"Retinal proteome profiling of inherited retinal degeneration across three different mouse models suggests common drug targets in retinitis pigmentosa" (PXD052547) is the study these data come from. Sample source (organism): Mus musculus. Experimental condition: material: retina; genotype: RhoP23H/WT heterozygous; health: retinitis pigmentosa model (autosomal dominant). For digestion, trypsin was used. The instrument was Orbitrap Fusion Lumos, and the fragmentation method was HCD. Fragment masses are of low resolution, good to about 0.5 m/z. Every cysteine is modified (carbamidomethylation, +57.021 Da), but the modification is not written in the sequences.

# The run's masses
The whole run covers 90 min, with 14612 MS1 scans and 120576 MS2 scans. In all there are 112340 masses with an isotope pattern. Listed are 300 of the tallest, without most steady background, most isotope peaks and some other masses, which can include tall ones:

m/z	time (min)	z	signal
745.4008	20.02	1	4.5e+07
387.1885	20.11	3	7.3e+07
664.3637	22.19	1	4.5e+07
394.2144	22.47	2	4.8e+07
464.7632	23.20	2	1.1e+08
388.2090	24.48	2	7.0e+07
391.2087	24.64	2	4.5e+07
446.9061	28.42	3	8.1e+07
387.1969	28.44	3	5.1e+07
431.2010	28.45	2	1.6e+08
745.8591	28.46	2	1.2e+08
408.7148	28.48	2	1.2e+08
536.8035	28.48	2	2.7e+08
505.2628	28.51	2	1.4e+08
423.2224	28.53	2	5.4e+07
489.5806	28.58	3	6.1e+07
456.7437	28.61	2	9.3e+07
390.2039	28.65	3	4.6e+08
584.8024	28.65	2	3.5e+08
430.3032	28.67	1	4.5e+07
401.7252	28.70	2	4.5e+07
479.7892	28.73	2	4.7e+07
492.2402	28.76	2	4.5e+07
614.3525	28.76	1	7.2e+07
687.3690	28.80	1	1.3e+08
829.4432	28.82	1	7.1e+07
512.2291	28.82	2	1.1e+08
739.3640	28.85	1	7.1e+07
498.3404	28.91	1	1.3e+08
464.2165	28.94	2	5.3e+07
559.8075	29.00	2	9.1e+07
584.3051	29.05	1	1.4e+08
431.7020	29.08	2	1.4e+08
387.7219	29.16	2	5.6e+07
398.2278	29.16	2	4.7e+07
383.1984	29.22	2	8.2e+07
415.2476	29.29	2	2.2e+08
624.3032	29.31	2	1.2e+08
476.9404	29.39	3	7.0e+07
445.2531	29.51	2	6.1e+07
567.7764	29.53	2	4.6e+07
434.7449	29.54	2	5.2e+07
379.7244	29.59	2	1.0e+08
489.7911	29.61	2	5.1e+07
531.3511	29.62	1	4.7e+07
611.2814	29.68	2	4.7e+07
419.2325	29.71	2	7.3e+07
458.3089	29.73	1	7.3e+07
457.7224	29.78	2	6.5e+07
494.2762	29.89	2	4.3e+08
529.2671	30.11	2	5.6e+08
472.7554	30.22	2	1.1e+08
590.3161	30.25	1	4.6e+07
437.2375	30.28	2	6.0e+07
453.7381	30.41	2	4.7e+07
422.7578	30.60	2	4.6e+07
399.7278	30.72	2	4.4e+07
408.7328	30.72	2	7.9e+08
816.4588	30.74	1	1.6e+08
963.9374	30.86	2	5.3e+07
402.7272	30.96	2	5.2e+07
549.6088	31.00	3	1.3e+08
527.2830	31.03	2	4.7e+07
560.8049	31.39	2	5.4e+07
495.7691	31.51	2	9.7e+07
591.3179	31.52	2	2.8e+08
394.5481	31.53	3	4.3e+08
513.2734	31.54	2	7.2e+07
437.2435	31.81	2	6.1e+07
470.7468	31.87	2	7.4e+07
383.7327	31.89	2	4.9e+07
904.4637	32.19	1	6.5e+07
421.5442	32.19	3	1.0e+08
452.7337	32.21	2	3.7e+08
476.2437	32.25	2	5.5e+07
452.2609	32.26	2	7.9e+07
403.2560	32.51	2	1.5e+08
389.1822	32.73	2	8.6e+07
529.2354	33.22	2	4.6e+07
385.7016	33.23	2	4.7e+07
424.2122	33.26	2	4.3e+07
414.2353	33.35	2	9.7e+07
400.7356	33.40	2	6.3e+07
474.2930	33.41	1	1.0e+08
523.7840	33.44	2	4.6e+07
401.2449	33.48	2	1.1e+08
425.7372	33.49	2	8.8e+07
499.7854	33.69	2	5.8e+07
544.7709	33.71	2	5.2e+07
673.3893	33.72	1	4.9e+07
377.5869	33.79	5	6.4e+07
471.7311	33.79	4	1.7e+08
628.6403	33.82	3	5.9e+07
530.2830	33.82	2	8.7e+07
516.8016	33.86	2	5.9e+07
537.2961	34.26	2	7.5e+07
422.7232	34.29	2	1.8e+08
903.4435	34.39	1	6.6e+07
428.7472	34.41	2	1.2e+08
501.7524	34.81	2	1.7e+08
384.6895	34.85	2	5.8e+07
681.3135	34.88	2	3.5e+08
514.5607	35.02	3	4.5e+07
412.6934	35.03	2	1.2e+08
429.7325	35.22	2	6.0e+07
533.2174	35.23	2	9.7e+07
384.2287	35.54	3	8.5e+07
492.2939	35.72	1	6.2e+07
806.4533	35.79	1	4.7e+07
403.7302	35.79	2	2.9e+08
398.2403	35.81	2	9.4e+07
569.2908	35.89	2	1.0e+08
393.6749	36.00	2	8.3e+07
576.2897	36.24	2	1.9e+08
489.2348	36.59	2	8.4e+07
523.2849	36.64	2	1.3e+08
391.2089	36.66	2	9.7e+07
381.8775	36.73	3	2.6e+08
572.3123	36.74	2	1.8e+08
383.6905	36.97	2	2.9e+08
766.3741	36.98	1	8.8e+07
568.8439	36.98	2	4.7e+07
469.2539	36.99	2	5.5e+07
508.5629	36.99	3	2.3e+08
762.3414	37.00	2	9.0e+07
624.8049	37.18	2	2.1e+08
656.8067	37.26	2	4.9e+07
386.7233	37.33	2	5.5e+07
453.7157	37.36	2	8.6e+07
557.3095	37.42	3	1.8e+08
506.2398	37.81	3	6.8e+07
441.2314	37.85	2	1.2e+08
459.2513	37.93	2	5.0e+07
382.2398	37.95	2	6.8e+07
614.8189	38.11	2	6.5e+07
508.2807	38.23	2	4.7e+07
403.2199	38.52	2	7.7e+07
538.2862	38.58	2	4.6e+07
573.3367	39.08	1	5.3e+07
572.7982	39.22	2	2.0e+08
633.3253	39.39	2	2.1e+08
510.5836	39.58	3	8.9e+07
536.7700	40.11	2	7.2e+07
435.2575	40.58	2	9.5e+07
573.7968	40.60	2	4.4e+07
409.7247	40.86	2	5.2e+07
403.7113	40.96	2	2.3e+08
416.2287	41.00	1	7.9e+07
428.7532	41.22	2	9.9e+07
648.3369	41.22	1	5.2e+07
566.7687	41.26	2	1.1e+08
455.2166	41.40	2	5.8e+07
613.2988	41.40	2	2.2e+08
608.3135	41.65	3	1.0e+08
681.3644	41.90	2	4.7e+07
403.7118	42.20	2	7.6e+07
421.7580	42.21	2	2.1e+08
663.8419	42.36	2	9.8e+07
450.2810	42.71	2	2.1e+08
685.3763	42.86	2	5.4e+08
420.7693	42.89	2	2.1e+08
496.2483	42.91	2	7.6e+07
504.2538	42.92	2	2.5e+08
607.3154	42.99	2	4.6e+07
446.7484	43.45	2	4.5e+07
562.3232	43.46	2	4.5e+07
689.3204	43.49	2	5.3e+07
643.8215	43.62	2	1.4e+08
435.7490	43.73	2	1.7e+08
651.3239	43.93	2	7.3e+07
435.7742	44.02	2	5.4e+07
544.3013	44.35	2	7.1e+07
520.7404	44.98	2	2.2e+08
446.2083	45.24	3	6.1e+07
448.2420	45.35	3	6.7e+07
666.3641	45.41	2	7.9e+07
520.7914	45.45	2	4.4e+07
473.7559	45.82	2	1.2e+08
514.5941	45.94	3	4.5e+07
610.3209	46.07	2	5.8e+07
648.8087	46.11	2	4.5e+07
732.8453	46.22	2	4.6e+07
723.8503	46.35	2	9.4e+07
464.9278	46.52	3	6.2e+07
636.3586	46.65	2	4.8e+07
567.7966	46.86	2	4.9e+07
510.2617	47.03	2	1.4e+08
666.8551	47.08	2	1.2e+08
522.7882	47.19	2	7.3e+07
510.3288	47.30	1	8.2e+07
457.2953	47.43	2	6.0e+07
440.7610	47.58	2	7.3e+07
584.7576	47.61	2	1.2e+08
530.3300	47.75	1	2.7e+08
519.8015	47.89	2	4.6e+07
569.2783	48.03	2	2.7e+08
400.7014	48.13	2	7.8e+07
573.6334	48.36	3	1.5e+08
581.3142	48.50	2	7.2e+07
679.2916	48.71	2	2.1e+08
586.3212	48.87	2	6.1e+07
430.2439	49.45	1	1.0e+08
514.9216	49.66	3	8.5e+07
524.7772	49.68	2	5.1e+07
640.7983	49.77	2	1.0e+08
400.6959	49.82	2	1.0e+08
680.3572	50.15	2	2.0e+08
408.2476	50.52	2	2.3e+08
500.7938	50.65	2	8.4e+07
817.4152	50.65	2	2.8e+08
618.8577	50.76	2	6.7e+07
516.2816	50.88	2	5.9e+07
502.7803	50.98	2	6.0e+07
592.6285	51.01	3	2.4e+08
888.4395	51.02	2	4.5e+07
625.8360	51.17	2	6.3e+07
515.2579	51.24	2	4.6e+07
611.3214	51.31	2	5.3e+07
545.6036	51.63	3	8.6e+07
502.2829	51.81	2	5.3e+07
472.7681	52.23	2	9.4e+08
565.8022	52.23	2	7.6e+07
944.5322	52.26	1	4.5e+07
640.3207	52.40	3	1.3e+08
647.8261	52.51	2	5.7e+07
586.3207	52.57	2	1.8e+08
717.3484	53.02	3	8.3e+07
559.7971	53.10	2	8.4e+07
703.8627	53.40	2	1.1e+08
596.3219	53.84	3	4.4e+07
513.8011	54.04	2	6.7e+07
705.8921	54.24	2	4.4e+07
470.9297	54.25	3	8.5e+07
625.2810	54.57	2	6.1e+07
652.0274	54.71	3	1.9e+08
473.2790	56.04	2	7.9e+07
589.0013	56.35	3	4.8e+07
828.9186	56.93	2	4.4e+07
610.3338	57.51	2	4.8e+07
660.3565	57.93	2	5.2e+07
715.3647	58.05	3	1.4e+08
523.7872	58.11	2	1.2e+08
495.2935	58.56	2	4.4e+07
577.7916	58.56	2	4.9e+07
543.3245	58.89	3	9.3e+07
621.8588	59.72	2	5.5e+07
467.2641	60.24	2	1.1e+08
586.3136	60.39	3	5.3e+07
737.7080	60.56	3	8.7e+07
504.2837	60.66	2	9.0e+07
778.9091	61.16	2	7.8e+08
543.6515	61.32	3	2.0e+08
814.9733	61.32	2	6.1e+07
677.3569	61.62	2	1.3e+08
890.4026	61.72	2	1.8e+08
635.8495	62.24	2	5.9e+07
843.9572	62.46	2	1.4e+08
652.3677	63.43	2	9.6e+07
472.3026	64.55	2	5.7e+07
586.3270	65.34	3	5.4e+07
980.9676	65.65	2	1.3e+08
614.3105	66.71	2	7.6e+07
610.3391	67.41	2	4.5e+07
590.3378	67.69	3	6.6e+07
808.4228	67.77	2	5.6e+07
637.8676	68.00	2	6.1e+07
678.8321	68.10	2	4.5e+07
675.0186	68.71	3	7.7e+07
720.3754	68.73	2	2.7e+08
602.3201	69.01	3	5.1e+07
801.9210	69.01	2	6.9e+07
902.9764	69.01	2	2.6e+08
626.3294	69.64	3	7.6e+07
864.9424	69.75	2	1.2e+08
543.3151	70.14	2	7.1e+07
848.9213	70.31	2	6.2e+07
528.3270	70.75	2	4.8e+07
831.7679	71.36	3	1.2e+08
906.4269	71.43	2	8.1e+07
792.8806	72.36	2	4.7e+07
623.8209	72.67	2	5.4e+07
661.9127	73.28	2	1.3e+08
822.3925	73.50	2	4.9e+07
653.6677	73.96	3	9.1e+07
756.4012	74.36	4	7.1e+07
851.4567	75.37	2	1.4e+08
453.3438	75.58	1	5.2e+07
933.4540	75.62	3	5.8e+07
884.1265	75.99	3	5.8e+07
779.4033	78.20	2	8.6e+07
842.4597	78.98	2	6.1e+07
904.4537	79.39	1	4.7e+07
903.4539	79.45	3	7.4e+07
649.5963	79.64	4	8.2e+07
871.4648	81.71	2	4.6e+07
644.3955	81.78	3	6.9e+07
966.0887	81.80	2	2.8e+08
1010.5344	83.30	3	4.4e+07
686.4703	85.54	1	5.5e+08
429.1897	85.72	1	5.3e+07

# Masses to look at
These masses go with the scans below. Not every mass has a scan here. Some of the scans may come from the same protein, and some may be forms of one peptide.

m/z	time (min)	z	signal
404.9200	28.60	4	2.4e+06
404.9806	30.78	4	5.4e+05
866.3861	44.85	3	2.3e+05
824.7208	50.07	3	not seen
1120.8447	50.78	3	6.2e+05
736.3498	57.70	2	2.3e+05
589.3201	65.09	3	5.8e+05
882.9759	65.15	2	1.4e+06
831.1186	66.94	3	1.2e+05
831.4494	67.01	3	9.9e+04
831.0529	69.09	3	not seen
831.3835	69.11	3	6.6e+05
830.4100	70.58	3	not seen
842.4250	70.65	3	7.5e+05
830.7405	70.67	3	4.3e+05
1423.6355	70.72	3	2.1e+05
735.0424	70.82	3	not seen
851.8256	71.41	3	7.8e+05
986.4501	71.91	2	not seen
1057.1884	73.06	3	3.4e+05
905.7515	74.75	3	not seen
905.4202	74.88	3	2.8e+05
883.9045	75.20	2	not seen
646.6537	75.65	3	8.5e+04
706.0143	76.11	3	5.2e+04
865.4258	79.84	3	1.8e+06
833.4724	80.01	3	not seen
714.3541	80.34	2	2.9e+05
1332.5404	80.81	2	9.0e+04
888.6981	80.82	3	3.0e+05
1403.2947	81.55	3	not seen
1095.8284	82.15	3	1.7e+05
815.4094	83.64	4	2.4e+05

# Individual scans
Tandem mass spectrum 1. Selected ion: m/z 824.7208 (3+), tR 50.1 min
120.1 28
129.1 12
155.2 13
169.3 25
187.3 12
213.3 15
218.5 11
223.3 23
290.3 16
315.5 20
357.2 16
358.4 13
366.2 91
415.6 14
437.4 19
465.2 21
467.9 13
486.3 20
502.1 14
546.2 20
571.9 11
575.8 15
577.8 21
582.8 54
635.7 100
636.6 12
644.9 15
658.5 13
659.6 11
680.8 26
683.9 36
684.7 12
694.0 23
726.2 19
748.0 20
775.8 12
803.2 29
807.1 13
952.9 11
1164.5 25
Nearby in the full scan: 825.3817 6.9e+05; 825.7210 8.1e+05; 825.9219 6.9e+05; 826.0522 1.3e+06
Peak annotations: none made
Peptide matches: unidentified

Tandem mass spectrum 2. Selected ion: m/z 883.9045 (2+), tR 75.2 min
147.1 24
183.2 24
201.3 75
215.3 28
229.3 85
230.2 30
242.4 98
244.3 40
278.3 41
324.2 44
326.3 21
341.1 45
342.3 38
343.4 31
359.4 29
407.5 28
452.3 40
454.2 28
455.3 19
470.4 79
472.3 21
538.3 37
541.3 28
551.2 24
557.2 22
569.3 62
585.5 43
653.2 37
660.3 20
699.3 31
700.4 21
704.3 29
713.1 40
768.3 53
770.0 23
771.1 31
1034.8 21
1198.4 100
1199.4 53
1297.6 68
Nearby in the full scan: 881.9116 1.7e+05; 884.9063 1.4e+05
Peak annotations: 147.1 [y(1)] | 201.3 [a(2)] | 229.3 [b(2)] | 278.3 [y(2)] | 324.2 [b(3)-18] | 407.5 [y(3)] | 452.3 [b(4)-18] | 470.4 [b(4)] | 538.3 [y(4)] | 541.3 [a(5)] | 551.2 [b(5)-18] | 569.3 [b(5)] | 653.2 [y(5)] | 704.3 [y(12)-18^2] | 768.3 [y(6)] | 770.0 [y(13)^2] | 1198.4 [y(10)] | 1199.4 [y(10) iso1] | 1297.6 [y(11)]
Peptide matches:
* EVLQVGEMIDDMEMK (prob. 99%)

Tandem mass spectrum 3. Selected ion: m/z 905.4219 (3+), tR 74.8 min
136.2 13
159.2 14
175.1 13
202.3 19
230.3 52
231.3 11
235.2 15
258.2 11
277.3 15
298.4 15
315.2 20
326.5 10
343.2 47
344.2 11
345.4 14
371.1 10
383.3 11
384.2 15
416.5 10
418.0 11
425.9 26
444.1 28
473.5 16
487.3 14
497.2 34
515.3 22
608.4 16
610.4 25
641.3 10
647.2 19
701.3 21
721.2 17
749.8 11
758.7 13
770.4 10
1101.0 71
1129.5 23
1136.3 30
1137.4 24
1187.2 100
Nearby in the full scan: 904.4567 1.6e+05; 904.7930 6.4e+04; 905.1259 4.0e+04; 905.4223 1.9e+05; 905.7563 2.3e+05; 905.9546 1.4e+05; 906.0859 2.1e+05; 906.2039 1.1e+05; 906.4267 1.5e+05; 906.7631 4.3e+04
Peak annotations: 159.2 [immonium W] | 175.1 [y(1)] | 230.3 [b(2)] | 315.2 [a(3)] | 343.2 [b(3)] | 345.4 [y(3)] | 444.1 [b(4)] | 473.5 [y(4)] | 487.3 [a(5)] | 497.2 [b(5)-18] | 515.3 [b(5)] | 610.4 [y(5)] | 701.3 [b(6)] | 749.8 [y(13)^2] | 1101.0 [y(18)^2] | 1136.3 [y(19)^2]
Peptide matches:
* NDITAWQECVNNSMAQLEHQAVR (prob. 90%)

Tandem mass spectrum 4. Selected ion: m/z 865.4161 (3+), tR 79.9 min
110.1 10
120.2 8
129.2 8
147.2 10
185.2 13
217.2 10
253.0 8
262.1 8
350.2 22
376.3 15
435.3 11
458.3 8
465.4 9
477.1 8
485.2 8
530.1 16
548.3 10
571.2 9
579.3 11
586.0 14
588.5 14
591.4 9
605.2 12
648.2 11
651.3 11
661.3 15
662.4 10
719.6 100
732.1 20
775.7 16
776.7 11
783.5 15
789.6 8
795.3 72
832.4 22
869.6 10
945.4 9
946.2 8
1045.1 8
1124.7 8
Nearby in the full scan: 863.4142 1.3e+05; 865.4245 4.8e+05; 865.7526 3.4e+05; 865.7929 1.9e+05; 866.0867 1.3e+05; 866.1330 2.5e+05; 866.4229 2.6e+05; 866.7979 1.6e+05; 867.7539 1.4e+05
Peak annotations: 120.2 [immonium F] | 129.2 [y(1)-18] | 147.2 [y(1)] | 217.2 [b(2)] | 262.1 [y(2)] | 477.1 [b(4)] | 579.3 [b(11)-18^2 or y(10)^2] | 588.5 [b(11)^2] | 605.2 [y(5)] | 651.3 [b(6)] | 719.6 [b(13)^2 or y(6)] | 795.3 [y(14)^2] | 832.4 [y(7)] | 945.4 [y(8)]
Peptide matches:
* TDMESSKEPGLFDLVIINDDLDK (prob. 90%)

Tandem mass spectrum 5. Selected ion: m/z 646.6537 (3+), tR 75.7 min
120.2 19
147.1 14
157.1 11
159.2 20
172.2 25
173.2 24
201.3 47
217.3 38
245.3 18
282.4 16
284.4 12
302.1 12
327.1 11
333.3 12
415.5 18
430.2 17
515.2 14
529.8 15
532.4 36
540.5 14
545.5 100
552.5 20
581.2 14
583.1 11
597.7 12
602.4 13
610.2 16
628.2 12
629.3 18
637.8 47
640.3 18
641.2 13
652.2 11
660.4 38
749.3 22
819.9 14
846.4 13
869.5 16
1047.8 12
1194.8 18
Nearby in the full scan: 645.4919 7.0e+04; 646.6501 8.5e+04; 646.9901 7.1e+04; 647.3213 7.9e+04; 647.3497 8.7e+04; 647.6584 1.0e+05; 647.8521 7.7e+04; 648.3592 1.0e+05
Peak annotations: 147.1 [y(1)] | 159.2 [immonium W] | 201.3 [b(2)] | 282.4 [b(3)-18 or b(6)-18^2] | 333.3 [y(3)] | 529.8 [y(9)^2] | 545.5 [y(5)] | 581.2 [b(6)] | 640.3 [b(12)^2] | 660.4 [y(6)] | 749.3 [b(8)-18] | 819.9 [y(15)^2] | 846.4 [y(7)] | 869.5 [y(16)^2]
Peptide matches:
* ISVGSDADLVIWDPDSVK + a sodium ion in place of a proton (+21.982 Da) (site open) (prob. 90%)

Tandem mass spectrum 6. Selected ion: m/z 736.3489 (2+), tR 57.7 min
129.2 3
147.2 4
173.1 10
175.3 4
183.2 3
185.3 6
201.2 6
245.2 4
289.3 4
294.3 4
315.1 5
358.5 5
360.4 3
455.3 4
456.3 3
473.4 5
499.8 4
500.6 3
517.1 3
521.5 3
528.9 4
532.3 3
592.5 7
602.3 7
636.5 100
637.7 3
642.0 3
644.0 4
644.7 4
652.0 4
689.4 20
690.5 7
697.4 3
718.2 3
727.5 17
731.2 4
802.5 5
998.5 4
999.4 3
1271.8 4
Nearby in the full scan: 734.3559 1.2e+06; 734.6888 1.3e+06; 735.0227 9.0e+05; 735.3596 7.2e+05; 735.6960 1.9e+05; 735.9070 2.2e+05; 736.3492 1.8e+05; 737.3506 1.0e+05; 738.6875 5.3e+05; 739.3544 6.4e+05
Peak annotations: 129.2 [y(1)-18] | 147.2 [y(1)] | 173.1 [a(2)] | 183.2 [b(2)-18] | 201.2 [b(2)] | 294.3 [y(2)] | 521.5 [y(4)] | 592.5 [y(5)] | 602.3 [b(6)] | 636.5 [y(11)^2] | 689.4 [a(7)] | 727.5 [precursor-18^2] | 1271.8 [y(11)]
Peptide matches:
* SLPGCSDYAQVFK (prob. 99%)

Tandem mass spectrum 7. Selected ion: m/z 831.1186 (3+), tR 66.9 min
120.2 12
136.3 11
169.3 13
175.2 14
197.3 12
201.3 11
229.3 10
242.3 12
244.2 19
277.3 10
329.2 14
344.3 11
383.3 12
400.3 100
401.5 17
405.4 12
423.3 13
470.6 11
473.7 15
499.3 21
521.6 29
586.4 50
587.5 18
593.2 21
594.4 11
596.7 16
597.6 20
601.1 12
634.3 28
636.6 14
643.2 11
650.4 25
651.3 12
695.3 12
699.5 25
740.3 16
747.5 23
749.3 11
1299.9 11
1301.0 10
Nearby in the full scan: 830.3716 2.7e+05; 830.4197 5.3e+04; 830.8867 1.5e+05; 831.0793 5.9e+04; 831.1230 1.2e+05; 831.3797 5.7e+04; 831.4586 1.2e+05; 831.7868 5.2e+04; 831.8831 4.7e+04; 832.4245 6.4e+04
Peak annotations: 120.2 [immonium F] | 175.2 [y(1)] | 197.3 [b(4)^2] | 383.3 [y(3)-17] | 400.3 [y(3)] | 401.5 [y(3) iso1] | 499.3 [y(4)] | 586.4 [y(5)] | 587.5 [y(5) iso1] | 636.6 [b(12)-18^2] | 650.4 [y(11)^2] | 695.3 [b(13)^2] | 699.5 [y(6)] | 747.5 [b(7)] | 1299.9 [y(11)] | 1301.0 [y(11) iso1]
Peptide matches:
* AAIHQILTENTPVFEQLSVPQR (prob. 99%)

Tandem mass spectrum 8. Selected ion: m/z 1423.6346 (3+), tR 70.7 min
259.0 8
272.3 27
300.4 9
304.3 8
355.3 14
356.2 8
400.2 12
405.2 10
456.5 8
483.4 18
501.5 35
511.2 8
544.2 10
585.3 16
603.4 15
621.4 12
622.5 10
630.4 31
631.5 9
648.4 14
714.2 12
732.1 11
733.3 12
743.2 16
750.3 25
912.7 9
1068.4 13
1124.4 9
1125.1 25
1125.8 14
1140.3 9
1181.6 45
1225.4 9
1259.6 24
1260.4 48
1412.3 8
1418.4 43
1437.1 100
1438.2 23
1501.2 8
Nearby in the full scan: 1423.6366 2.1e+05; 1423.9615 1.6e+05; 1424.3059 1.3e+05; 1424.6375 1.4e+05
Peak annotations: 272.3 [y(2)] | 400.2 [y(3)] | 405.2 [b(4)] | 456.5 [y(8)^2] | 483.4 [y(4)-18] | 501.5 [y(4)] | 603.4 [b(6)-18] | 621.4 [b(6)] | 630.4 [y(5)] | 631.5 [y(5) iso1] | 743.2 [y(6)] | 750.3 [b(7)] | 1068.4 [b(19)^2] | 1125.1 [y(20)^2 or y(30)^3] | 1181.6 [y(21)^2] | 1259.6 [y(23)^2] | 1437.1 [y(26)^2] | 1501.2 [y(27)^2]
Peptide matches:
* TSESSEEFLEEEPEQGVIDFEDESGDKDAQ[Deamidated]PALETQPR (prob. 50%)

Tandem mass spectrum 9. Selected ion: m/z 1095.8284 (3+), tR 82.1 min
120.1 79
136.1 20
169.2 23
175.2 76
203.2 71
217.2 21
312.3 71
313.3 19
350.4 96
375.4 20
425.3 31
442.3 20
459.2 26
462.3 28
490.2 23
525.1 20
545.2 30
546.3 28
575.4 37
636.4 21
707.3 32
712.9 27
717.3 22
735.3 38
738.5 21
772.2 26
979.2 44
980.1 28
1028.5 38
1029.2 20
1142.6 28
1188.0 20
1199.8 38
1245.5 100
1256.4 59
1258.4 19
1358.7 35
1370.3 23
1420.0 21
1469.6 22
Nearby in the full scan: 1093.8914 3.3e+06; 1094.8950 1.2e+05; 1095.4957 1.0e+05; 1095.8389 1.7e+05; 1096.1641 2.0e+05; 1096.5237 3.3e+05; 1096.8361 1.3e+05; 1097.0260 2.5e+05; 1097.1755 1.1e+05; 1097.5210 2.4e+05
Peak annotations: 120.1 [immonium F] | 136.1 [immonium Y] | 175.2 [y(1)] | 203.2 [b(2)] | 350.4 [b(3)] | 375.4 [y(3)] | 462.3 [y(4)] | 575.4 [y(5)] | 636.4 [y(11)^2] | 738.5 [y(6)] | 1028.5 [y(26)^3] | 1142.6 [y(19)^2] | 1199.8 [y(20)^2] | 1256.4 [y(21)^2] | 1420.0 [y(24)^2]
Peptide matches:
* MAFPVDLLDNCTHEELEN[Deamidated]SSEDYLSSLR (prob. 45%)
* MAFPVDLLDN[Deamidated]CTHEELENSSEDYLSSLR (prob. 30%)
Too few site-determining ions to place the modification firmly.

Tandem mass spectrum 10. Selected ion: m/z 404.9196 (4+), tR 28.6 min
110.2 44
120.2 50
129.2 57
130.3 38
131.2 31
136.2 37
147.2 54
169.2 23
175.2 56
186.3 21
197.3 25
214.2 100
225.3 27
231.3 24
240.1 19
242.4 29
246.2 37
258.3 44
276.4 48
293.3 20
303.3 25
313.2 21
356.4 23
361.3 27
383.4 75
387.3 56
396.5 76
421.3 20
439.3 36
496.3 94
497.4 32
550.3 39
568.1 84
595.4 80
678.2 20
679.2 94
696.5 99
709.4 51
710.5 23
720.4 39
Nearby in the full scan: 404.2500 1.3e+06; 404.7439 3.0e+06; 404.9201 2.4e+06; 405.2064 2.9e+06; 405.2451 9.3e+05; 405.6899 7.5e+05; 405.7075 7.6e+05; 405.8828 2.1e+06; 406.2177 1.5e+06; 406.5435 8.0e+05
Peak annotations: 136.2 [immonium Y] | 175.2 [y(1)] | 293.3 [b(2)] | 356.4 [b(6)^2] | 387.3 [y(7)^2] | 550.3 [b(10)^2] | 568.1 [y(10)^2]
Peptide matches:
* EYTSDDMSVAPEDR as its M+2 isotope (prob. 35%)
* CFPSDETCEKSEK (prob. 15%)
Another sequence also explains some of the peaks.

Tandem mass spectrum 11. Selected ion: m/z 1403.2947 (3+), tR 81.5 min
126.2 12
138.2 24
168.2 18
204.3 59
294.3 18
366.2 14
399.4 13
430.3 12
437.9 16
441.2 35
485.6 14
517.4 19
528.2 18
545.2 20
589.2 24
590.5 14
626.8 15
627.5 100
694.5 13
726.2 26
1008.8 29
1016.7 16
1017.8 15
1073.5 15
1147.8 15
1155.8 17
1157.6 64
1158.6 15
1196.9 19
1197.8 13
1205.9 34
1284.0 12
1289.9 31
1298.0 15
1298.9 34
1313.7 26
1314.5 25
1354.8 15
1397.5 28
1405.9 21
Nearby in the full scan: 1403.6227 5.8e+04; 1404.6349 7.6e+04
Peak annotations: 294.3 [y(2)] | 441.2 [y(3)] | 589.2 [b(5)] | 627.5 [y(5)] | 1073.5 [b(20)-18^2] | 1157.6 [y(10)] | 1158.6 [y(10) iso1] | 1205.9 [b(22)^2] | 1298.0 [b(24)^2] | 1313.7 [y(12)] | 1354.8 [b(25)^2]
Peptide matches:
* DYGPRPDADSESDNSDNNTIFVQGLGEGVSTDQVGEFFK as its M+1 isotope (prob. 65%)

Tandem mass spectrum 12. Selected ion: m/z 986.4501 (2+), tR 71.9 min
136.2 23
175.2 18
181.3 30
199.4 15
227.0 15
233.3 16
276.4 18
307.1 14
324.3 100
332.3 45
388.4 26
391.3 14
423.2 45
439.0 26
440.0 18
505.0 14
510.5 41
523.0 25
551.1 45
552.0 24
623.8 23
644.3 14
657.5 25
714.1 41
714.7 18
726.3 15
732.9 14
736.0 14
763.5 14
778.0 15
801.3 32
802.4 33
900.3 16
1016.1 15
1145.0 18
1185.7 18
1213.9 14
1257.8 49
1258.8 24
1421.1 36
Peak annotations: 175.2 [y(1)] | 276.4 [y(2)] | 324.3 [b(2)] | 423.2 [b(3)] | 510.5 [y(4)] | 551.1 [b(4)] | 657.5 [y(5)] | 714.7 [b(5)] | 801.3 [y(7)] | 1257.8 [y(11)] | 1258.8 [y(11) iso1] | 1421.1 [y(12)]
Peptide matches:
* YCVQYLEDVGSFAYTR as its M+1 isotope (prob. 90%)

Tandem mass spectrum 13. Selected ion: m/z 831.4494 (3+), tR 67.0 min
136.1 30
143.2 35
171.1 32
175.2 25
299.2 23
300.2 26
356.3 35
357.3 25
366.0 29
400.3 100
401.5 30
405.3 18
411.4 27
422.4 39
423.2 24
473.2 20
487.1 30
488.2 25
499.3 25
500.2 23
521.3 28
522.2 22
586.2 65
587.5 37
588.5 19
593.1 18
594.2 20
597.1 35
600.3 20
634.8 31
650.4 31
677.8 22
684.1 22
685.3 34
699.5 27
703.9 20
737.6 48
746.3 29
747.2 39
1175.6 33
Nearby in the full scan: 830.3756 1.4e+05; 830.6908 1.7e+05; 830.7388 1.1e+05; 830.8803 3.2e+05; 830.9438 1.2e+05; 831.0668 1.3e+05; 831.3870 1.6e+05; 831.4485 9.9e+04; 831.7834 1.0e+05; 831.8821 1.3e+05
Peak annotations: 143.2 [b(2)] | 175.2 [y(1)] | 400.3 [y(3)] | 401.5 [y(3) iso1] | 499.3 [y(4)] | 521.3 [b(5)] | 586.2 [y(5)] | 597.1 [b(11)^2] | 650.4 [y(11)^2] | 699.5 [y(6)] | 746.3 [y(19)^3] | 1175.6 [y(20)^2]
Peptide matches:
* AAIHQILTENTPVFEQLSVPQR as its M+1 isotope (prob. 70%)
* AAIHQILTEN[Deamidated]TPVFEQLSVPQR (prob. 15%)
A deamidated peptide is hard to tell from a heavier isotope of the unmodified one.

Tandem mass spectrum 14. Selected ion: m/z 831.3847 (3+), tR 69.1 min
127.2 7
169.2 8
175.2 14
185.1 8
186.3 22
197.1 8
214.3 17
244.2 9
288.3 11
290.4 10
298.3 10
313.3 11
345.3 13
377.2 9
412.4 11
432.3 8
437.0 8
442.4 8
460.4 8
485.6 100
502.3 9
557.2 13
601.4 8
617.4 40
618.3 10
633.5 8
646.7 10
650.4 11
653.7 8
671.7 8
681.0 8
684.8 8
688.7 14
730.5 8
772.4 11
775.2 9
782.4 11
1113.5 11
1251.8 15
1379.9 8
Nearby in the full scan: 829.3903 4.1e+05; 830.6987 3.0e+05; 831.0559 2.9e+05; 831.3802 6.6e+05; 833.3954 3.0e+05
Peak annotations: 175.2 [y(1)] | 186.3 [a(2)] | 197.1 [b(2)-17] | 214.3 [b(2)] | 290.4 [y(2)] | 345.3 [b(3)] | 432.3 [b(4)] | 437.0 [y(8)^2] | 485.6 [y(9)^2] | 502.3 [y(4)-18] | 617.4 [y(5)] | 618.3 [y(5) iso1] | 633.5 [b(6)-17] | 650.4 [b(6)] | 681.0 [b(13)-18^2] | 688.7 [y(6)] | 775.2 [y(7)] | 1113.5 [y(11)]
Peptide matches:
* NVMSAFGLTDDQVSGPPSAPTEDR as its M+1 isotope (prob. 75%)
* NVMSAFGLTDDQ[Deamidated]VSGPPSAPTEDR (prob. 10%)
A deamidated peptide is hard to tell from a heavier isotope of the unmodified one.

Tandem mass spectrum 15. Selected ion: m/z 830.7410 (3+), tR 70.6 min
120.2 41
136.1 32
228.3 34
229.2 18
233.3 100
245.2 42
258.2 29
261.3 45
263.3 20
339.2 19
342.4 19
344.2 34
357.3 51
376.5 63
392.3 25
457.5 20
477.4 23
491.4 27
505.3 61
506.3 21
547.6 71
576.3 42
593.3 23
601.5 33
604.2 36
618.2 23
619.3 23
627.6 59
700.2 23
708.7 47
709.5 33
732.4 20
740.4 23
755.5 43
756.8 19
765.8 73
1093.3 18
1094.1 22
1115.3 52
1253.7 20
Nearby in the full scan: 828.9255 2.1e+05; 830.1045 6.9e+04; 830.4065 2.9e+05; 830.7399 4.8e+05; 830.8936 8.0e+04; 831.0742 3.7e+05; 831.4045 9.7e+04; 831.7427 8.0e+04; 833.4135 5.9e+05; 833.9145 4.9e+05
Peak annotations: 120.2 [immonium F] | 136.1 [immonium Y] | 233.3 [a(2)] | 258.2 [y(2)-18] | 261.3 [b(2)] | 477.4 [a(4)] | 505.3 [b(4)] | 506.3 [b(4) iso1] | 547.6 [y(10)^2] | 604.2 [b(5)] | 627.6 [y(11)^2] | 708.7 [y(12)^2] | 732.4 [b(6)] | 755.5 [y(6)] | 765.8 [y(13)^2] | 1115.3 [y(19)^2] | 1253.7 [y(11)]
Peptide matches:
* LFDEVQEVIYCPAAVHNDLEK as its M+1 isotope (prob. 90%)

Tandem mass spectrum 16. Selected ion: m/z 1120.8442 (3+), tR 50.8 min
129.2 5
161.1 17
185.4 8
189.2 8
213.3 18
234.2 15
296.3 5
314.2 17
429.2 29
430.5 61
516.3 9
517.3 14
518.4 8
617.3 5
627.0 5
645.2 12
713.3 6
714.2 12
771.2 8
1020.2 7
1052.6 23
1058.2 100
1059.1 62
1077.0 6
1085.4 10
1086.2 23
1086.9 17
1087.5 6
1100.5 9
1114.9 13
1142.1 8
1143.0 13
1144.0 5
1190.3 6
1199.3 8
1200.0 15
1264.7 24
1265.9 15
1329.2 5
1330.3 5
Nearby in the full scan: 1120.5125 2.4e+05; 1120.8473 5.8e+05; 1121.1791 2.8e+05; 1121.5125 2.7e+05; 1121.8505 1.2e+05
Peak annotations: 129.2 [y(1)-18] | 161.1 [a(2)] | 189.2 [b(2)] | 234.2 [y(2)] | 430.5 [y(4)] | 517.3 [y(5)] | 617.3 [b(6)] | 713.3 [y(13)^2] | 771.2 [y(14)^2] | 1058.2 [y(29)^3] | 1114.9 [precursor-18^3] | 1142.1 [y(21)^2]
Peptide matches:
* TSPDTDSEMLIDQSPSDDKGHTEENLSPVSK as its M+1 isotope (prob. 65%)
* TSPDTDSEMLIDQ[Deamidated]SPSDDKGHTEENLSPVSK (prob. 15%)
* TSPDTDSEMLIDQSPSDDKGHTEEN[Deamidated]LSPVSK (prob. 10%)

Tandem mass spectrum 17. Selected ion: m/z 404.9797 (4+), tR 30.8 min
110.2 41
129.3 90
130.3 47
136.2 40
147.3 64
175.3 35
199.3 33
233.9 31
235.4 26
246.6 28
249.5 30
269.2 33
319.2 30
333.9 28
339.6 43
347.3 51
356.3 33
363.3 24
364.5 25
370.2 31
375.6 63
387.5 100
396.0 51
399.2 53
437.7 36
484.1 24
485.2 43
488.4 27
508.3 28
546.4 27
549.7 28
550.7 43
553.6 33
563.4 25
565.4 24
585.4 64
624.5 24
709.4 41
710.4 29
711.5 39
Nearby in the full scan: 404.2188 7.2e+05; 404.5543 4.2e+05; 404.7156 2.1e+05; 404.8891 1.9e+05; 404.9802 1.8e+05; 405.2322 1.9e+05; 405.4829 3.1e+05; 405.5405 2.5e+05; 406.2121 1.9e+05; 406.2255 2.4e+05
Peak annotations: 110.2 [immonium H] | 175.3 [y(1)] | 233.9 [b(4)^2] | 347.3 [b(7)^2] | 375.6 [y(3)] | 399.2 [y(7)^2] | 488.4 [y(4)] | 565.4 [b(5) or b(11)^2] | 585.4 [y(5)]
Peptide matches:
* HRDGVAGKPNPLLSR (prob. 99%)

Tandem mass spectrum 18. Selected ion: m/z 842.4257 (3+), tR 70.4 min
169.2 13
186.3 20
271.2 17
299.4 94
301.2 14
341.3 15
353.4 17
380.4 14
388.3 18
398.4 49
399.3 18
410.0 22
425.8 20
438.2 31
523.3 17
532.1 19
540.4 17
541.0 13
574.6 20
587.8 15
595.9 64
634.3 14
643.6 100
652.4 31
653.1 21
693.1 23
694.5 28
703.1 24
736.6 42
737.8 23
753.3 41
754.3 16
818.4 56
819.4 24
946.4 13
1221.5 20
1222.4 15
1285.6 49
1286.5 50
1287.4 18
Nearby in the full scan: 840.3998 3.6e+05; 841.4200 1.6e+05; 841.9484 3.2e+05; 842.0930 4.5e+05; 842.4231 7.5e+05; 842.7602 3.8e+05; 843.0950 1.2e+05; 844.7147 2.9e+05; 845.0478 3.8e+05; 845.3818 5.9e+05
Peak annotations: 301.2 [y(3)] | 388.3 [y(4)] | 410.0 [y(7)^2] | 425.8 [b(7)^2] | 532.1 [b(9)^2] | 595.9 [b(10)^2] | 643.6 [b(11)-18^2] | 652.4 [b(11)^2] | 703.1 [b(12)^2] | 753.3 [b(6)] | 754.3 [b(6) iso1] | 818.4 [y(7)] | 819.4 [y(7) iso1] | 946.4 [y(9)] | 1221.5 [y(12)] | 1222.4 [y(12) iso1]
Peptide matches:
* QLLHNFPPDQLTSSGAPFWSGPK as its M+1 isotope (prob. 85%)

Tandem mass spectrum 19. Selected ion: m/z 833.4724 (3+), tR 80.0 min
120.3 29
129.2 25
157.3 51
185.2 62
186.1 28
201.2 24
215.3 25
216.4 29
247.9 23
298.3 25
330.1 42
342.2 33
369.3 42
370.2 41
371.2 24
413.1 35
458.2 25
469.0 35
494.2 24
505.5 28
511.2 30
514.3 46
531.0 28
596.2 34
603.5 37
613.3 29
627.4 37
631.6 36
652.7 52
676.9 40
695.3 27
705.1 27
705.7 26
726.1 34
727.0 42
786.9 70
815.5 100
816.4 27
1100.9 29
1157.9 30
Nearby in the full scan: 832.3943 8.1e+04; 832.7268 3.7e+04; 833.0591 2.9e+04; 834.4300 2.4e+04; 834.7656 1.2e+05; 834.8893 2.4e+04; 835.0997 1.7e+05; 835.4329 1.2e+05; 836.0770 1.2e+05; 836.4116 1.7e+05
Peak annotations: 129.2 [y(1)-18] | 185.2 [b(2)] | 247.9 [y(2)] | 298.3 [b(3)] | 413.1 [b(4)] | 458.2 [y(4)-18] | 514.3 [b(5)] | 613.3 [y(5)] | 627.4 [b(6)] | 726.1 [y(6)] | 786.9 [y(14)^2] | 815.5 [y(15)^2] | 1100.9 [y(20)^2]
Peptide matches:
* ALLDTLQLGPDALTVHLIHEVTK as its M+1 isotope (prob. 80%)
* ALLDTLQ[Deamidated]LGPDALTVHLIHEVTK (prob. 10%)
A deamidated peptide is hard to tell from a heavier isotope of the unmodified one.

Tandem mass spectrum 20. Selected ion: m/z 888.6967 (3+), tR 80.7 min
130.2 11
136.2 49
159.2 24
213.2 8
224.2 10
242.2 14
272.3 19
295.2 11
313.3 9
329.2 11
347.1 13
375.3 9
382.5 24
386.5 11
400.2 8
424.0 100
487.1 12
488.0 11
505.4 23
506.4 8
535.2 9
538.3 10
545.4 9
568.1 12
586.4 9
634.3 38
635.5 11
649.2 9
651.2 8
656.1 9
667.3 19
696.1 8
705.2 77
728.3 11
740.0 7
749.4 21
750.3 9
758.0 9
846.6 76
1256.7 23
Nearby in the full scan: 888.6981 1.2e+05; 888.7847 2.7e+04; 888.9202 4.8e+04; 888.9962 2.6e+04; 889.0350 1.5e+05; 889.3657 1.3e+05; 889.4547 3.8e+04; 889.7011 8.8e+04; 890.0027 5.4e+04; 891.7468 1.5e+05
Peak annotations: 136.2 [immonium Y] | 159.2 [immonium W] | 242.2 [b(3)-18] | 272.3 [y(2)] | 375.3 [b(4)] | 386.5 [y(3)] | 424.0 [y(7)^2] | 487.1 [y(4)] | 505.4 [y(8)^2] | 538.3 [b(5)] | 634.3 [y(5)] | 649.2 [b(6)-18] | 667.3 [b(6)] | 696.1 [y(13)-18^2] | 705.2 [y(13)^2] | 749.4 [y(6) or b(13)^2] | 846.6 [y(7)] | 1256.7 [b(10)]
Peptide matches:
* DGSDYEGWCWPGSASYPDFTNPR (prob. 99%)

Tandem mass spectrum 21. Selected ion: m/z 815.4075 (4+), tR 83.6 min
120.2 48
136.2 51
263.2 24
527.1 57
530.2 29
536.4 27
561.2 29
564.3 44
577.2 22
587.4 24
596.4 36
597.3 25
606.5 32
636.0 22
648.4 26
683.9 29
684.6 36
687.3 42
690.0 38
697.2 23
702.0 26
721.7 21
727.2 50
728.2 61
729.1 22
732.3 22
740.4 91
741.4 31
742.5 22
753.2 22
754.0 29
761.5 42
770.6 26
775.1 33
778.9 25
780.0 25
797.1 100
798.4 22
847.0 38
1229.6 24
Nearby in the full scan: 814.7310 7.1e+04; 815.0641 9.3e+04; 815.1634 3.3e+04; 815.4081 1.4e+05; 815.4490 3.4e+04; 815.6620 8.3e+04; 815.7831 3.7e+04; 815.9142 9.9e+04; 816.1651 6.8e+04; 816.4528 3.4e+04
Peak annotations: 120.2 [immonium F] | 136.2 [immonium Y] | 577.2 [y(5)-18] | 596.4 [b(11)^2] | 648.4 [y(6)-18] | 684.6 [y(12)^2] | 727.2 [b(13)^2] | 728.2 [y(19)^3] | 775.1 [b(14)-18^2] | 847.0 [y(15)^2]
Peptide matches:
* TDM[Oxidation]ESSKEPGLFDLVIIN[Deamidated]DDLDKAYATLK (prob. 20%)
* TDM[Oxidation]ESSKEPGLFDLVIINDDLDKAYATLK as its M+1 isotope (prob. 15%)
A deamidated peptide is hard to tell from a heavier isotope of the unmodified one.

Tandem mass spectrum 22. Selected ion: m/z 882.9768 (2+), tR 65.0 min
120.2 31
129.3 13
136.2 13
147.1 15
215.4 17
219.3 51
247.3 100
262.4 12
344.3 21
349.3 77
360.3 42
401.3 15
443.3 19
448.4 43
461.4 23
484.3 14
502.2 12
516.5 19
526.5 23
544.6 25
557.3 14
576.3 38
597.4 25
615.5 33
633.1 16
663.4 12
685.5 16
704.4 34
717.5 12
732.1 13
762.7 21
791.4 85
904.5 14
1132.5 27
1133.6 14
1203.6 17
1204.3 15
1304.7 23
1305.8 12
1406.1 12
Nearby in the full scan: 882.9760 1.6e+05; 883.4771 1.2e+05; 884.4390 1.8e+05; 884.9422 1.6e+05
Peak annotations: 120.2 [immonium F] | 147.1 [y(1)] | 219.3 [a(2)] | 247.3 [b(2)] | 262.4 [y(2)] | 349.3 [y(3)] | 360.3 [b(3)] | 443.3 [b(4)-18] | 448.4 [y(4)] | 461.4 [b(4)] | 502.2 [y(9)^2] | 576.3 [y(5)] | 615.5 [b(6)-18] | 633.1 [b(6)] | 704.4 [y(6)] | 762.7 [b(7)] | 791.4 [y(7)] | 904.5 [y(8)] | 1132.5 [y(10)] | 1133.6 [y(10) iso1] | 1203.6 [y(11)] | 1304.7 [y(12)] | 1305.8 [y(12) iso1]
Peptide matches:
* VFLTTAEVISQQVSDK (prob. 99%)

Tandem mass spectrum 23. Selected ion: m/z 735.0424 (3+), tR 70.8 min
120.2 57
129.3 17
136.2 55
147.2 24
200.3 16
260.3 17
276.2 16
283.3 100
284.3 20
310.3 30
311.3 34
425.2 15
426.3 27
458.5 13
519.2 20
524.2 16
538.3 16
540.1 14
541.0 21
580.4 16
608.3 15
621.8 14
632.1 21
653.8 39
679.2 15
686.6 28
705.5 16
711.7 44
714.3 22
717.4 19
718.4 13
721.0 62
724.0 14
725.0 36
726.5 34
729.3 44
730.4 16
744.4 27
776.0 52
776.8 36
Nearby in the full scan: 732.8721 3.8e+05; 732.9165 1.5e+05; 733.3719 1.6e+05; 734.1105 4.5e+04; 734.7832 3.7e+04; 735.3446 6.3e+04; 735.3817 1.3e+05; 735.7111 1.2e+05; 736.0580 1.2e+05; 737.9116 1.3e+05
Peak annotations: 120.2 [immonium F] | 129.3 [y(1)-18] | 136.2 [immonium Y] | 147.2 [y(1)] | 260.3 [y(2)] | 283.3 [a(2)] | 311.3 [b(2)] | 426.3 [b(3)] | 524.2 [y(9)^2] | 540.1 [b(4)] | 580.4 [y(10)^2] | 632.1 [y(16)^3] | 653.8 [y(11)^2] | 711.7 [y(12)^2] | 729.3 [precursor-18^3] | 776.0 [y(13)^2]
Peptide matches:
* FYDNIEDM[Oxidation]IGYRPLSLIK (prob. 99%)

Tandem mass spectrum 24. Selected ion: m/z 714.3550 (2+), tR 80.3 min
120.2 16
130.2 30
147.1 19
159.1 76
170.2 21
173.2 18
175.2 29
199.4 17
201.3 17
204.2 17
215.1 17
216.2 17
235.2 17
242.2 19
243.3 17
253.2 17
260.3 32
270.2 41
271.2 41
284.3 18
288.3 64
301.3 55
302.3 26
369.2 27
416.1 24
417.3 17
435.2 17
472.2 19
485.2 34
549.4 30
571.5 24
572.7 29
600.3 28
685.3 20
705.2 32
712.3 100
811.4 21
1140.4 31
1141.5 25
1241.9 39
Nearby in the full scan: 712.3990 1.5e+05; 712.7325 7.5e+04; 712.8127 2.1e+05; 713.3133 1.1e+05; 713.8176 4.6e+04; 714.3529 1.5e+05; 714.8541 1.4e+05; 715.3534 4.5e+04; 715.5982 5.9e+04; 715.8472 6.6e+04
Peak annotations: 120.2 [immonium F] | 175.2 [y(1)] | 260.3 [a(2)] | 270.2 [y(2)-18 or b(2)-18] | 288.3 [y(2) or b(2)] | 369.2 [b(3)-18] | 435.2 [y(3)] | 549.4 [y(4)] | 705.2 [precursor-18^2] | 712.3 [y(5)] | 811.4 [y(6)] | 1140.4 [y(9) or b(9)] | 1241.9 [y(10)]
Peptide matches:
* WTVDDVYNFIR (prob. 99%)

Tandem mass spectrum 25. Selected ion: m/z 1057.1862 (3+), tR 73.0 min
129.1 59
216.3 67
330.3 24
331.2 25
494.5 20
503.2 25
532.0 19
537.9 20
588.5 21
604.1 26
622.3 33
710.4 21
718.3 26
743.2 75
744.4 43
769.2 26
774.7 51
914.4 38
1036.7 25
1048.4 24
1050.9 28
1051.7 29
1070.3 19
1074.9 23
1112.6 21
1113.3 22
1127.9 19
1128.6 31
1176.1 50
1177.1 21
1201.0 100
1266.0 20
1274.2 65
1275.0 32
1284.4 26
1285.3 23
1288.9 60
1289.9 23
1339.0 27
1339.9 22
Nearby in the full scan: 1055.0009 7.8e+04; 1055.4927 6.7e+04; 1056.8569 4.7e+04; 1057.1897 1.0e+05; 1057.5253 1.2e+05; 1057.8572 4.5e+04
Peak annotations: 216.3 [b(2)] | 330.3 [b(3)] | 503.2 [y(5)] | 537.9 [y(10)^2] | 588.5 [y(11)^2] | 604.1 [b(5)-18] | 622.3 [b(5)] | 718.3 [b(11)^2] | 769.2 [b(6)] | 774.7 [b(12)^2] | 914.4 [y(9)] | 1048.4 [b(17)^2] | 1128.6 [b(18)^2] | 1201.0 [y(21)^2] | 1288.9 [y(12)] | 1289.9 [y(12) iso1] | 1339.0 [y(23)^2]
Peptide matches:
* SKNYEFMWN[Deamidated]PHLGYILTCPSNLGTGLR (prob. 75%)
* SKNYEFMWNPHLGYILTCPSNLGTGLR as its M+1 isotope (prob. 10%)
A deamidated peptide is hard to tell from a heavier isotope of the unmodified one.

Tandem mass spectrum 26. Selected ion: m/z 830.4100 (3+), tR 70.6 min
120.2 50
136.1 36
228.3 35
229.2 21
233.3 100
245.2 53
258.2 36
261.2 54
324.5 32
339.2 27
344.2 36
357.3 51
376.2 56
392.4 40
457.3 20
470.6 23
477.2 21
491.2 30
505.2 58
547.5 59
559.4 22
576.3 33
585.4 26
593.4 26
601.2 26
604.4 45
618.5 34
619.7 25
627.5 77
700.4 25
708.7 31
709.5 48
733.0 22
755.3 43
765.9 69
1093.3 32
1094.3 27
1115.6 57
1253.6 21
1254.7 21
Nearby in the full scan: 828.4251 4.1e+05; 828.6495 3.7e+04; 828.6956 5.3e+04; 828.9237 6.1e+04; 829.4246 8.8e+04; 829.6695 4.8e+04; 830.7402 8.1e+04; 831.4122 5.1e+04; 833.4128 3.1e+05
Peak annotations: 120.2 [immonium F] | 136.1 [immonium Y] | 233.3 [a(2)] | 261.2 [b(2)] | 376.2 [b(3)] | 477.2 [a(4)] | 505.2 [b(4)] | 547.5 [y(10)^2] | 601.2 [y(5)-17] | 604.4 [b(5)] | 618.5 [y(5)] | 627.5 [y(11)^2] | 708.7 [y(12)^2] | 755.3 [y(6)] | 1253.6 [y(11)]
Peptide matches:
* LFDEVQEVIYCPAAVHNDLEK (prob. 90%)

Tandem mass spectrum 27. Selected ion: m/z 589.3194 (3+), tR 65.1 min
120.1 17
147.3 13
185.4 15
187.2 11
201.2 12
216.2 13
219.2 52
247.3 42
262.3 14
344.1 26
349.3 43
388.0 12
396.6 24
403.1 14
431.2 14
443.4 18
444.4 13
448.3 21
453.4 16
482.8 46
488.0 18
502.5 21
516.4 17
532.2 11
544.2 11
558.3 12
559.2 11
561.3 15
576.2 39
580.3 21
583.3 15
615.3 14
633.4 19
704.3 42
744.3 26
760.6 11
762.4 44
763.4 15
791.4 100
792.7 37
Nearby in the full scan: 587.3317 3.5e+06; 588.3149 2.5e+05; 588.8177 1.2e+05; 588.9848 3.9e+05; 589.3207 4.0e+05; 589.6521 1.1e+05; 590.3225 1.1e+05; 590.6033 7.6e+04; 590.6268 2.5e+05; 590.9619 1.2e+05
Peak annotations: 120.1 [immonium F] | 147.3 [y(1)] | 219.2 [a(2)] | 247.3 [b(2)] | 262.3 [y(2)] | 349.3 [y(3)] | 431.2 [b(8)^2 or y(4)-17] | 448.3 [y(4)] | 488.0 [b(9)^2] | 502.5 [y(9)^2] | 576.2 [y(5)] | 583.3 [precursor-18^3] | 633.4 [b(6)] | 704.3 [y(6)] | 762.4 [b(7)] | 763.4 [b(7) iso1] | 791.4 [y(7)]
Peptide matches:
* VFLTTAEVISQQVSDK as its M+1 isotope (prob. 90%)

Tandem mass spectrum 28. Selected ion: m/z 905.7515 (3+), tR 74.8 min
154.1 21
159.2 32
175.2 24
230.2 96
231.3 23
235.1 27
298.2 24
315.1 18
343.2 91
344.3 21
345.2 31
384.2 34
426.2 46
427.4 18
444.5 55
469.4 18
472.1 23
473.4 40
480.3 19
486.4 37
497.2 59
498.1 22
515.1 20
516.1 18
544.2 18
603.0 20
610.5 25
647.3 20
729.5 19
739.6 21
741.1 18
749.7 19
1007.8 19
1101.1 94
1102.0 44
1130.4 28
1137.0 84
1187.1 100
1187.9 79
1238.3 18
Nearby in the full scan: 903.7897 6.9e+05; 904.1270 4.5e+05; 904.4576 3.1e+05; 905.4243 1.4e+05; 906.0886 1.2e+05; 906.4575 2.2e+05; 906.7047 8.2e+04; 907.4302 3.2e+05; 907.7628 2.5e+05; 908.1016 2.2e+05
Peak annotations: 159.2 [immonium W] | 175.2 [y(1)] | 230.2 [b(2)] | 343.2 [b(3)] | 345.2 [y(3)] | 473.4 [y(4)] | 610.5 [y(5)] | 739.6 [y(6)] | 741.1 [y(13)-18^2] | 1101.1 [y(18)^2] | 1137.0 [y(19)^2] | 1187.1 [y(20)^2]
Peptide matches:
* NDITAWQECVN[Deamidated]NSMAQLEHQAVR (prob. 25%)
* NDITAWQECVNNSMAQ[Deamidated]LEHQAVR (prob. 25%)
* NDITAWQECVNN[Deamidated]SMAQLEHQAVR (prob. 20%)
* NDITAWQ[Deamidated]ECVNNSMAQLEHQAVR (prob. 20%)
Too few site-determining ions to place the modification firmly.

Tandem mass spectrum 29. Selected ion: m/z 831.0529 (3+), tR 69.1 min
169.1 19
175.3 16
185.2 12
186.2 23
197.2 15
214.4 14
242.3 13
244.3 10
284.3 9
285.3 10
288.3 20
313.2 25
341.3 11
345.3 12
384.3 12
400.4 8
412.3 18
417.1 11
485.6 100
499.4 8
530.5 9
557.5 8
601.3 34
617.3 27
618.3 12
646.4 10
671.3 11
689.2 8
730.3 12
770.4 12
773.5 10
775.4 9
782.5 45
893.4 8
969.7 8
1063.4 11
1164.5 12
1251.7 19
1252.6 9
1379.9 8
Peak annotations: 175.3 [y(1)] | 186.2 [a(2)] | 197.2 [b(2)-17] | 214.4 [b(2)] | 345.3 [b(3)] | 485.6 [y(9)^2] | 557.5 [y(11)^2] | 617.3 [y(5)] | 618.3 [y(5) iso1] | 671.3 [y(13)^2] | 775.4 [y(7)] | 893.4 [y(17)^2 or b(18)-18^2] | 969.7 [y(9)]
Peptide matches:
* NVMSAFGLTDDQVSGPPSAPTEDR (prob. 90%)

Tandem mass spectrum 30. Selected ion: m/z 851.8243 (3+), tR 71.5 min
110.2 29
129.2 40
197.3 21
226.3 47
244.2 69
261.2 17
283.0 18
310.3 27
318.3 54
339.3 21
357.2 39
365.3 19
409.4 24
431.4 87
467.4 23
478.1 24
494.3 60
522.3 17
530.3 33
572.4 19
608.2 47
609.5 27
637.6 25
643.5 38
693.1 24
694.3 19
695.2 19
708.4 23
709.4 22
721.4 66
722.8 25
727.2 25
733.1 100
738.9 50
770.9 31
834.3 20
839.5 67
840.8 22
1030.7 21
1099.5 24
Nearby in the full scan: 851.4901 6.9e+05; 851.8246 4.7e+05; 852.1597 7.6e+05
Peak annotations: 110.2 [immonium H] | 129.2 [y(1)-18] | 244.2 [b(2)] | 261.2 [y(2)] | 318.3 [y(3)] | 339.3 [b(3)-18] | 357.2 [b(3)] | 431.4 [y(4)] | 494.3 [b(4)] | 530.3 [y(5)] | 572.4 [b(15)^3] | 608.2 [b(5)] | 643.5 [y(6)] | 708.4 [b(12)^2] | 721.4 [b(6)] | 733.1 [y(20)^3] | 738.9 [y(14)^2] | 770.9 [y(21)^3] | 834.3 [b(7)] | 839.5 [y(8)] | 1030.7 [y(19)^2] | 1099.5 [y(20)^2]
Peptide matches:
* NELHNLLDKPQLQ[Deamidated]GIPVLVLGNK (prob. 50%)
* NELHNLLDKPQLQGIPVLVLGNK as its M+1 isotope (prob. 35%)
* NELHNLLDKPQ[Deamidated]LQGIPVLVLGNK (prob. 10%)

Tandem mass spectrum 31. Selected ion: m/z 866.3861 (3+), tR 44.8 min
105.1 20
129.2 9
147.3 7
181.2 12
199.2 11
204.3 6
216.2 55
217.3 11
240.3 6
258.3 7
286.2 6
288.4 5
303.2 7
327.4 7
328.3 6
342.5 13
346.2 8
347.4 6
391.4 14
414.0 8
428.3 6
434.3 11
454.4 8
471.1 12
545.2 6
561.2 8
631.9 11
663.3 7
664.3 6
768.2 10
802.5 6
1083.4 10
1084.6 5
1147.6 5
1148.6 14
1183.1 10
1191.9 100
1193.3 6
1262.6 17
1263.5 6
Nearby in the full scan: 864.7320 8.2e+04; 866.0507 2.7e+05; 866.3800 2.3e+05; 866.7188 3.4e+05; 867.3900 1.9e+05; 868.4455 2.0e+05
Peak annotations: 129.2 [y(1)-18] | 147.3 [y(1)] | 199.2 [b(2)-17] | 216.2 [b(2)] | 258.3 [y(2)-18] | 286.2 [b(3)-17] | 303.2 [b(3)] | 434.3 [y(4)] | 561.2 [b(5)] | 1083.4 [y(19)^2] | 1147.6 [y(20)^2]
Peptide matches:
* SQSEEQSEASSEHLEQFTQSAEK as its M+1 isotope (prob. 80%)

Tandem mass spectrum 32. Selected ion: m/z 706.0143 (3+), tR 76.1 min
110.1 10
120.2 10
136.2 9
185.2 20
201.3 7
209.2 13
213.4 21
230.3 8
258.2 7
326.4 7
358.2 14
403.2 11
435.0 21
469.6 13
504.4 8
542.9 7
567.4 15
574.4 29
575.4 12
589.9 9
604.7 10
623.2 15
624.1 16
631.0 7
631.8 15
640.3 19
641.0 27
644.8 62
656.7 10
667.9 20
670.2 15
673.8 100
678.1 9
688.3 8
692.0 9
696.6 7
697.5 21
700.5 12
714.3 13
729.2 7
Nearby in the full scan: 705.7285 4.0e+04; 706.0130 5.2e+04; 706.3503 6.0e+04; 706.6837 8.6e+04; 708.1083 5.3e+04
Peak annotations: none made
Peptide matches: unidentified

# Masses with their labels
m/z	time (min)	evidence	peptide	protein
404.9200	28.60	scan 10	EYTSDDMSVAPEDR as its M+2 isotope (only a guess)	Arfgef1, if the peptide is right
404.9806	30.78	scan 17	HRDGVAGKPNPLLSR	Znf385a
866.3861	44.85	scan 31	SQSEEQSEASSEHLEQFTQSAEK as its M+1 isotope (uncertain)	Fam169a, if the peptide is right
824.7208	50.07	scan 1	unassigned	-
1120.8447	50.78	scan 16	TSPDTDSEMLIDQSPSDDKGHTEENLSPVSK as its M+1 isotope (modification uncertain)	Fam169a
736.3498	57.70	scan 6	SLPGCSDYAQVFK	Samd7
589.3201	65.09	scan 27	VFLTTAEVISQQVSDK as its M+1 isotope	Me1
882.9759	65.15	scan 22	VFLTTAEVISQQVSDK	Me1
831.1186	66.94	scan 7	AAIHQILTENTPVFEQLSVPQR	Tdrkh
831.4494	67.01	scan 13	AAIHQILTENTPVFEQLSVPQR as its M+1 isotope (uncertain)	Tdrkh
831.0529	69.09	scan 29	NVMSAFGLTDDQVSGPPSAPTEDR	Tfg
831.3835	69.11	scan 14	NVMSAFGLTDDQVSGPPSAPTEDR as its M+1 isotope (uncertain)	Tfg
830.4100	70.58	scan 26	LFDEVQEVIYCPAAVHNDLEK	Scrn3
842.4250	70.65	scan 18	QLLHNFPPDQLTSSGAPFWSGPK as its M+1 isotope	Uba1
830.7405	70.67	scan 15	LFDEVQEVIYCPAAVHNDLEK as its M+1 isotope	Scrn3
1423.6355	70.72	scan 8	TSESSEEFLEEEPEQGVIDFEDESGDKDAQ[Deamidated]PALETQPR (uncertain)	Fam169a, if the peptide is right
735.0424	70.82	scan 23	FYDNIEDM[Oxidation]IGYRPLSLIK	Slc6a11
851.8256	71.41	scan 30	NELHNLLDKPQLQ[Deamidated]GIPVLVLGNK (modification uncertain)	Arl8b (or a close relative)
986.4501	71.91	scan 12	YCVQYLEDVGSFAYTR as its M+1 isotope	Ggps1
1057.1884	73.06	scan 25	SKNYEFMWN[Deamidated]PHLGYILTCPSNLGTGLR (uncertain)	Ckb
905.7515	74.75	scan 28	NDITAWQECVN[Deamidated]NSMAQLEHQAVR (site uncertain)	Bcas2
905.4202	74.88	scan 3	NDITAWQECVNNSMAQLEHQAVR	Bcas2
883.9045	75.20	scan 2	EVLQVGEMIDDMEMK	Rgs9bp
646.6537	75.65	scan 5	ISVGSDADLVIWDPDSVK plus a sodium ion in place of a proton (+21.982 Da), site not determined	Dpysl2
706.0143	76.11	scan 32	unassigned	-
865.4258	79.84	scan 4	TDMESSKEPGLFDLVIINDDLDK	Guk1
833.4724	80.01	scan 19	ALLDTLQLGPDALTVHLIHEVTK as its M+1 isotope (uncertain)	Ganab
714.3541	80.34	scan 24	WTVDDVYNFIR	Samd7
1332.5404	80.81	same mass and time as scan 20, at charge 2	DGSDYEGWCWPGSASYPDFTNPR	Ganab
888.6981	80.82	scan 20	DGSDYEGWCWPGSASYPDFTNPR	Ganab
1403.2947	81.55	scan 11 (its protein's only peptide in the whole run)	DYGPRPDADSESDNSDNNTIFVQGLGEGVSTDQVGEFFK as its M+1 isotope (uncertain)	Taf15, if the peptide is right (rests on one peptide)
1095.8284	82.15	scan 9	MAFPVDLLDNCTHEELEN[Deamidated]SSEDYLSSLR (only a guess)	Fam169a, if the peptide is right
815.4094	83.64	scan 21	TDM[Oxidation]ESSKEPGLFDLVIIN[Deamidated]DDLDKAYATLK (only a guess)	Guk1, if the peptide is right

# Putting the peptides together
- Scans 6 and 24: 2 peptides of Sterile alpha motif domain-containing protein 7 (Samd7, Q8C8Y5). These scans cover residues 324-347 of its 445 residues.
- Scans 19 and 20: 2 peptides of Neutral alpha-glucosidase AB (Ganab, Q8BHN3). These scans cover residues 62-84 and 494-516 of its 944 residues.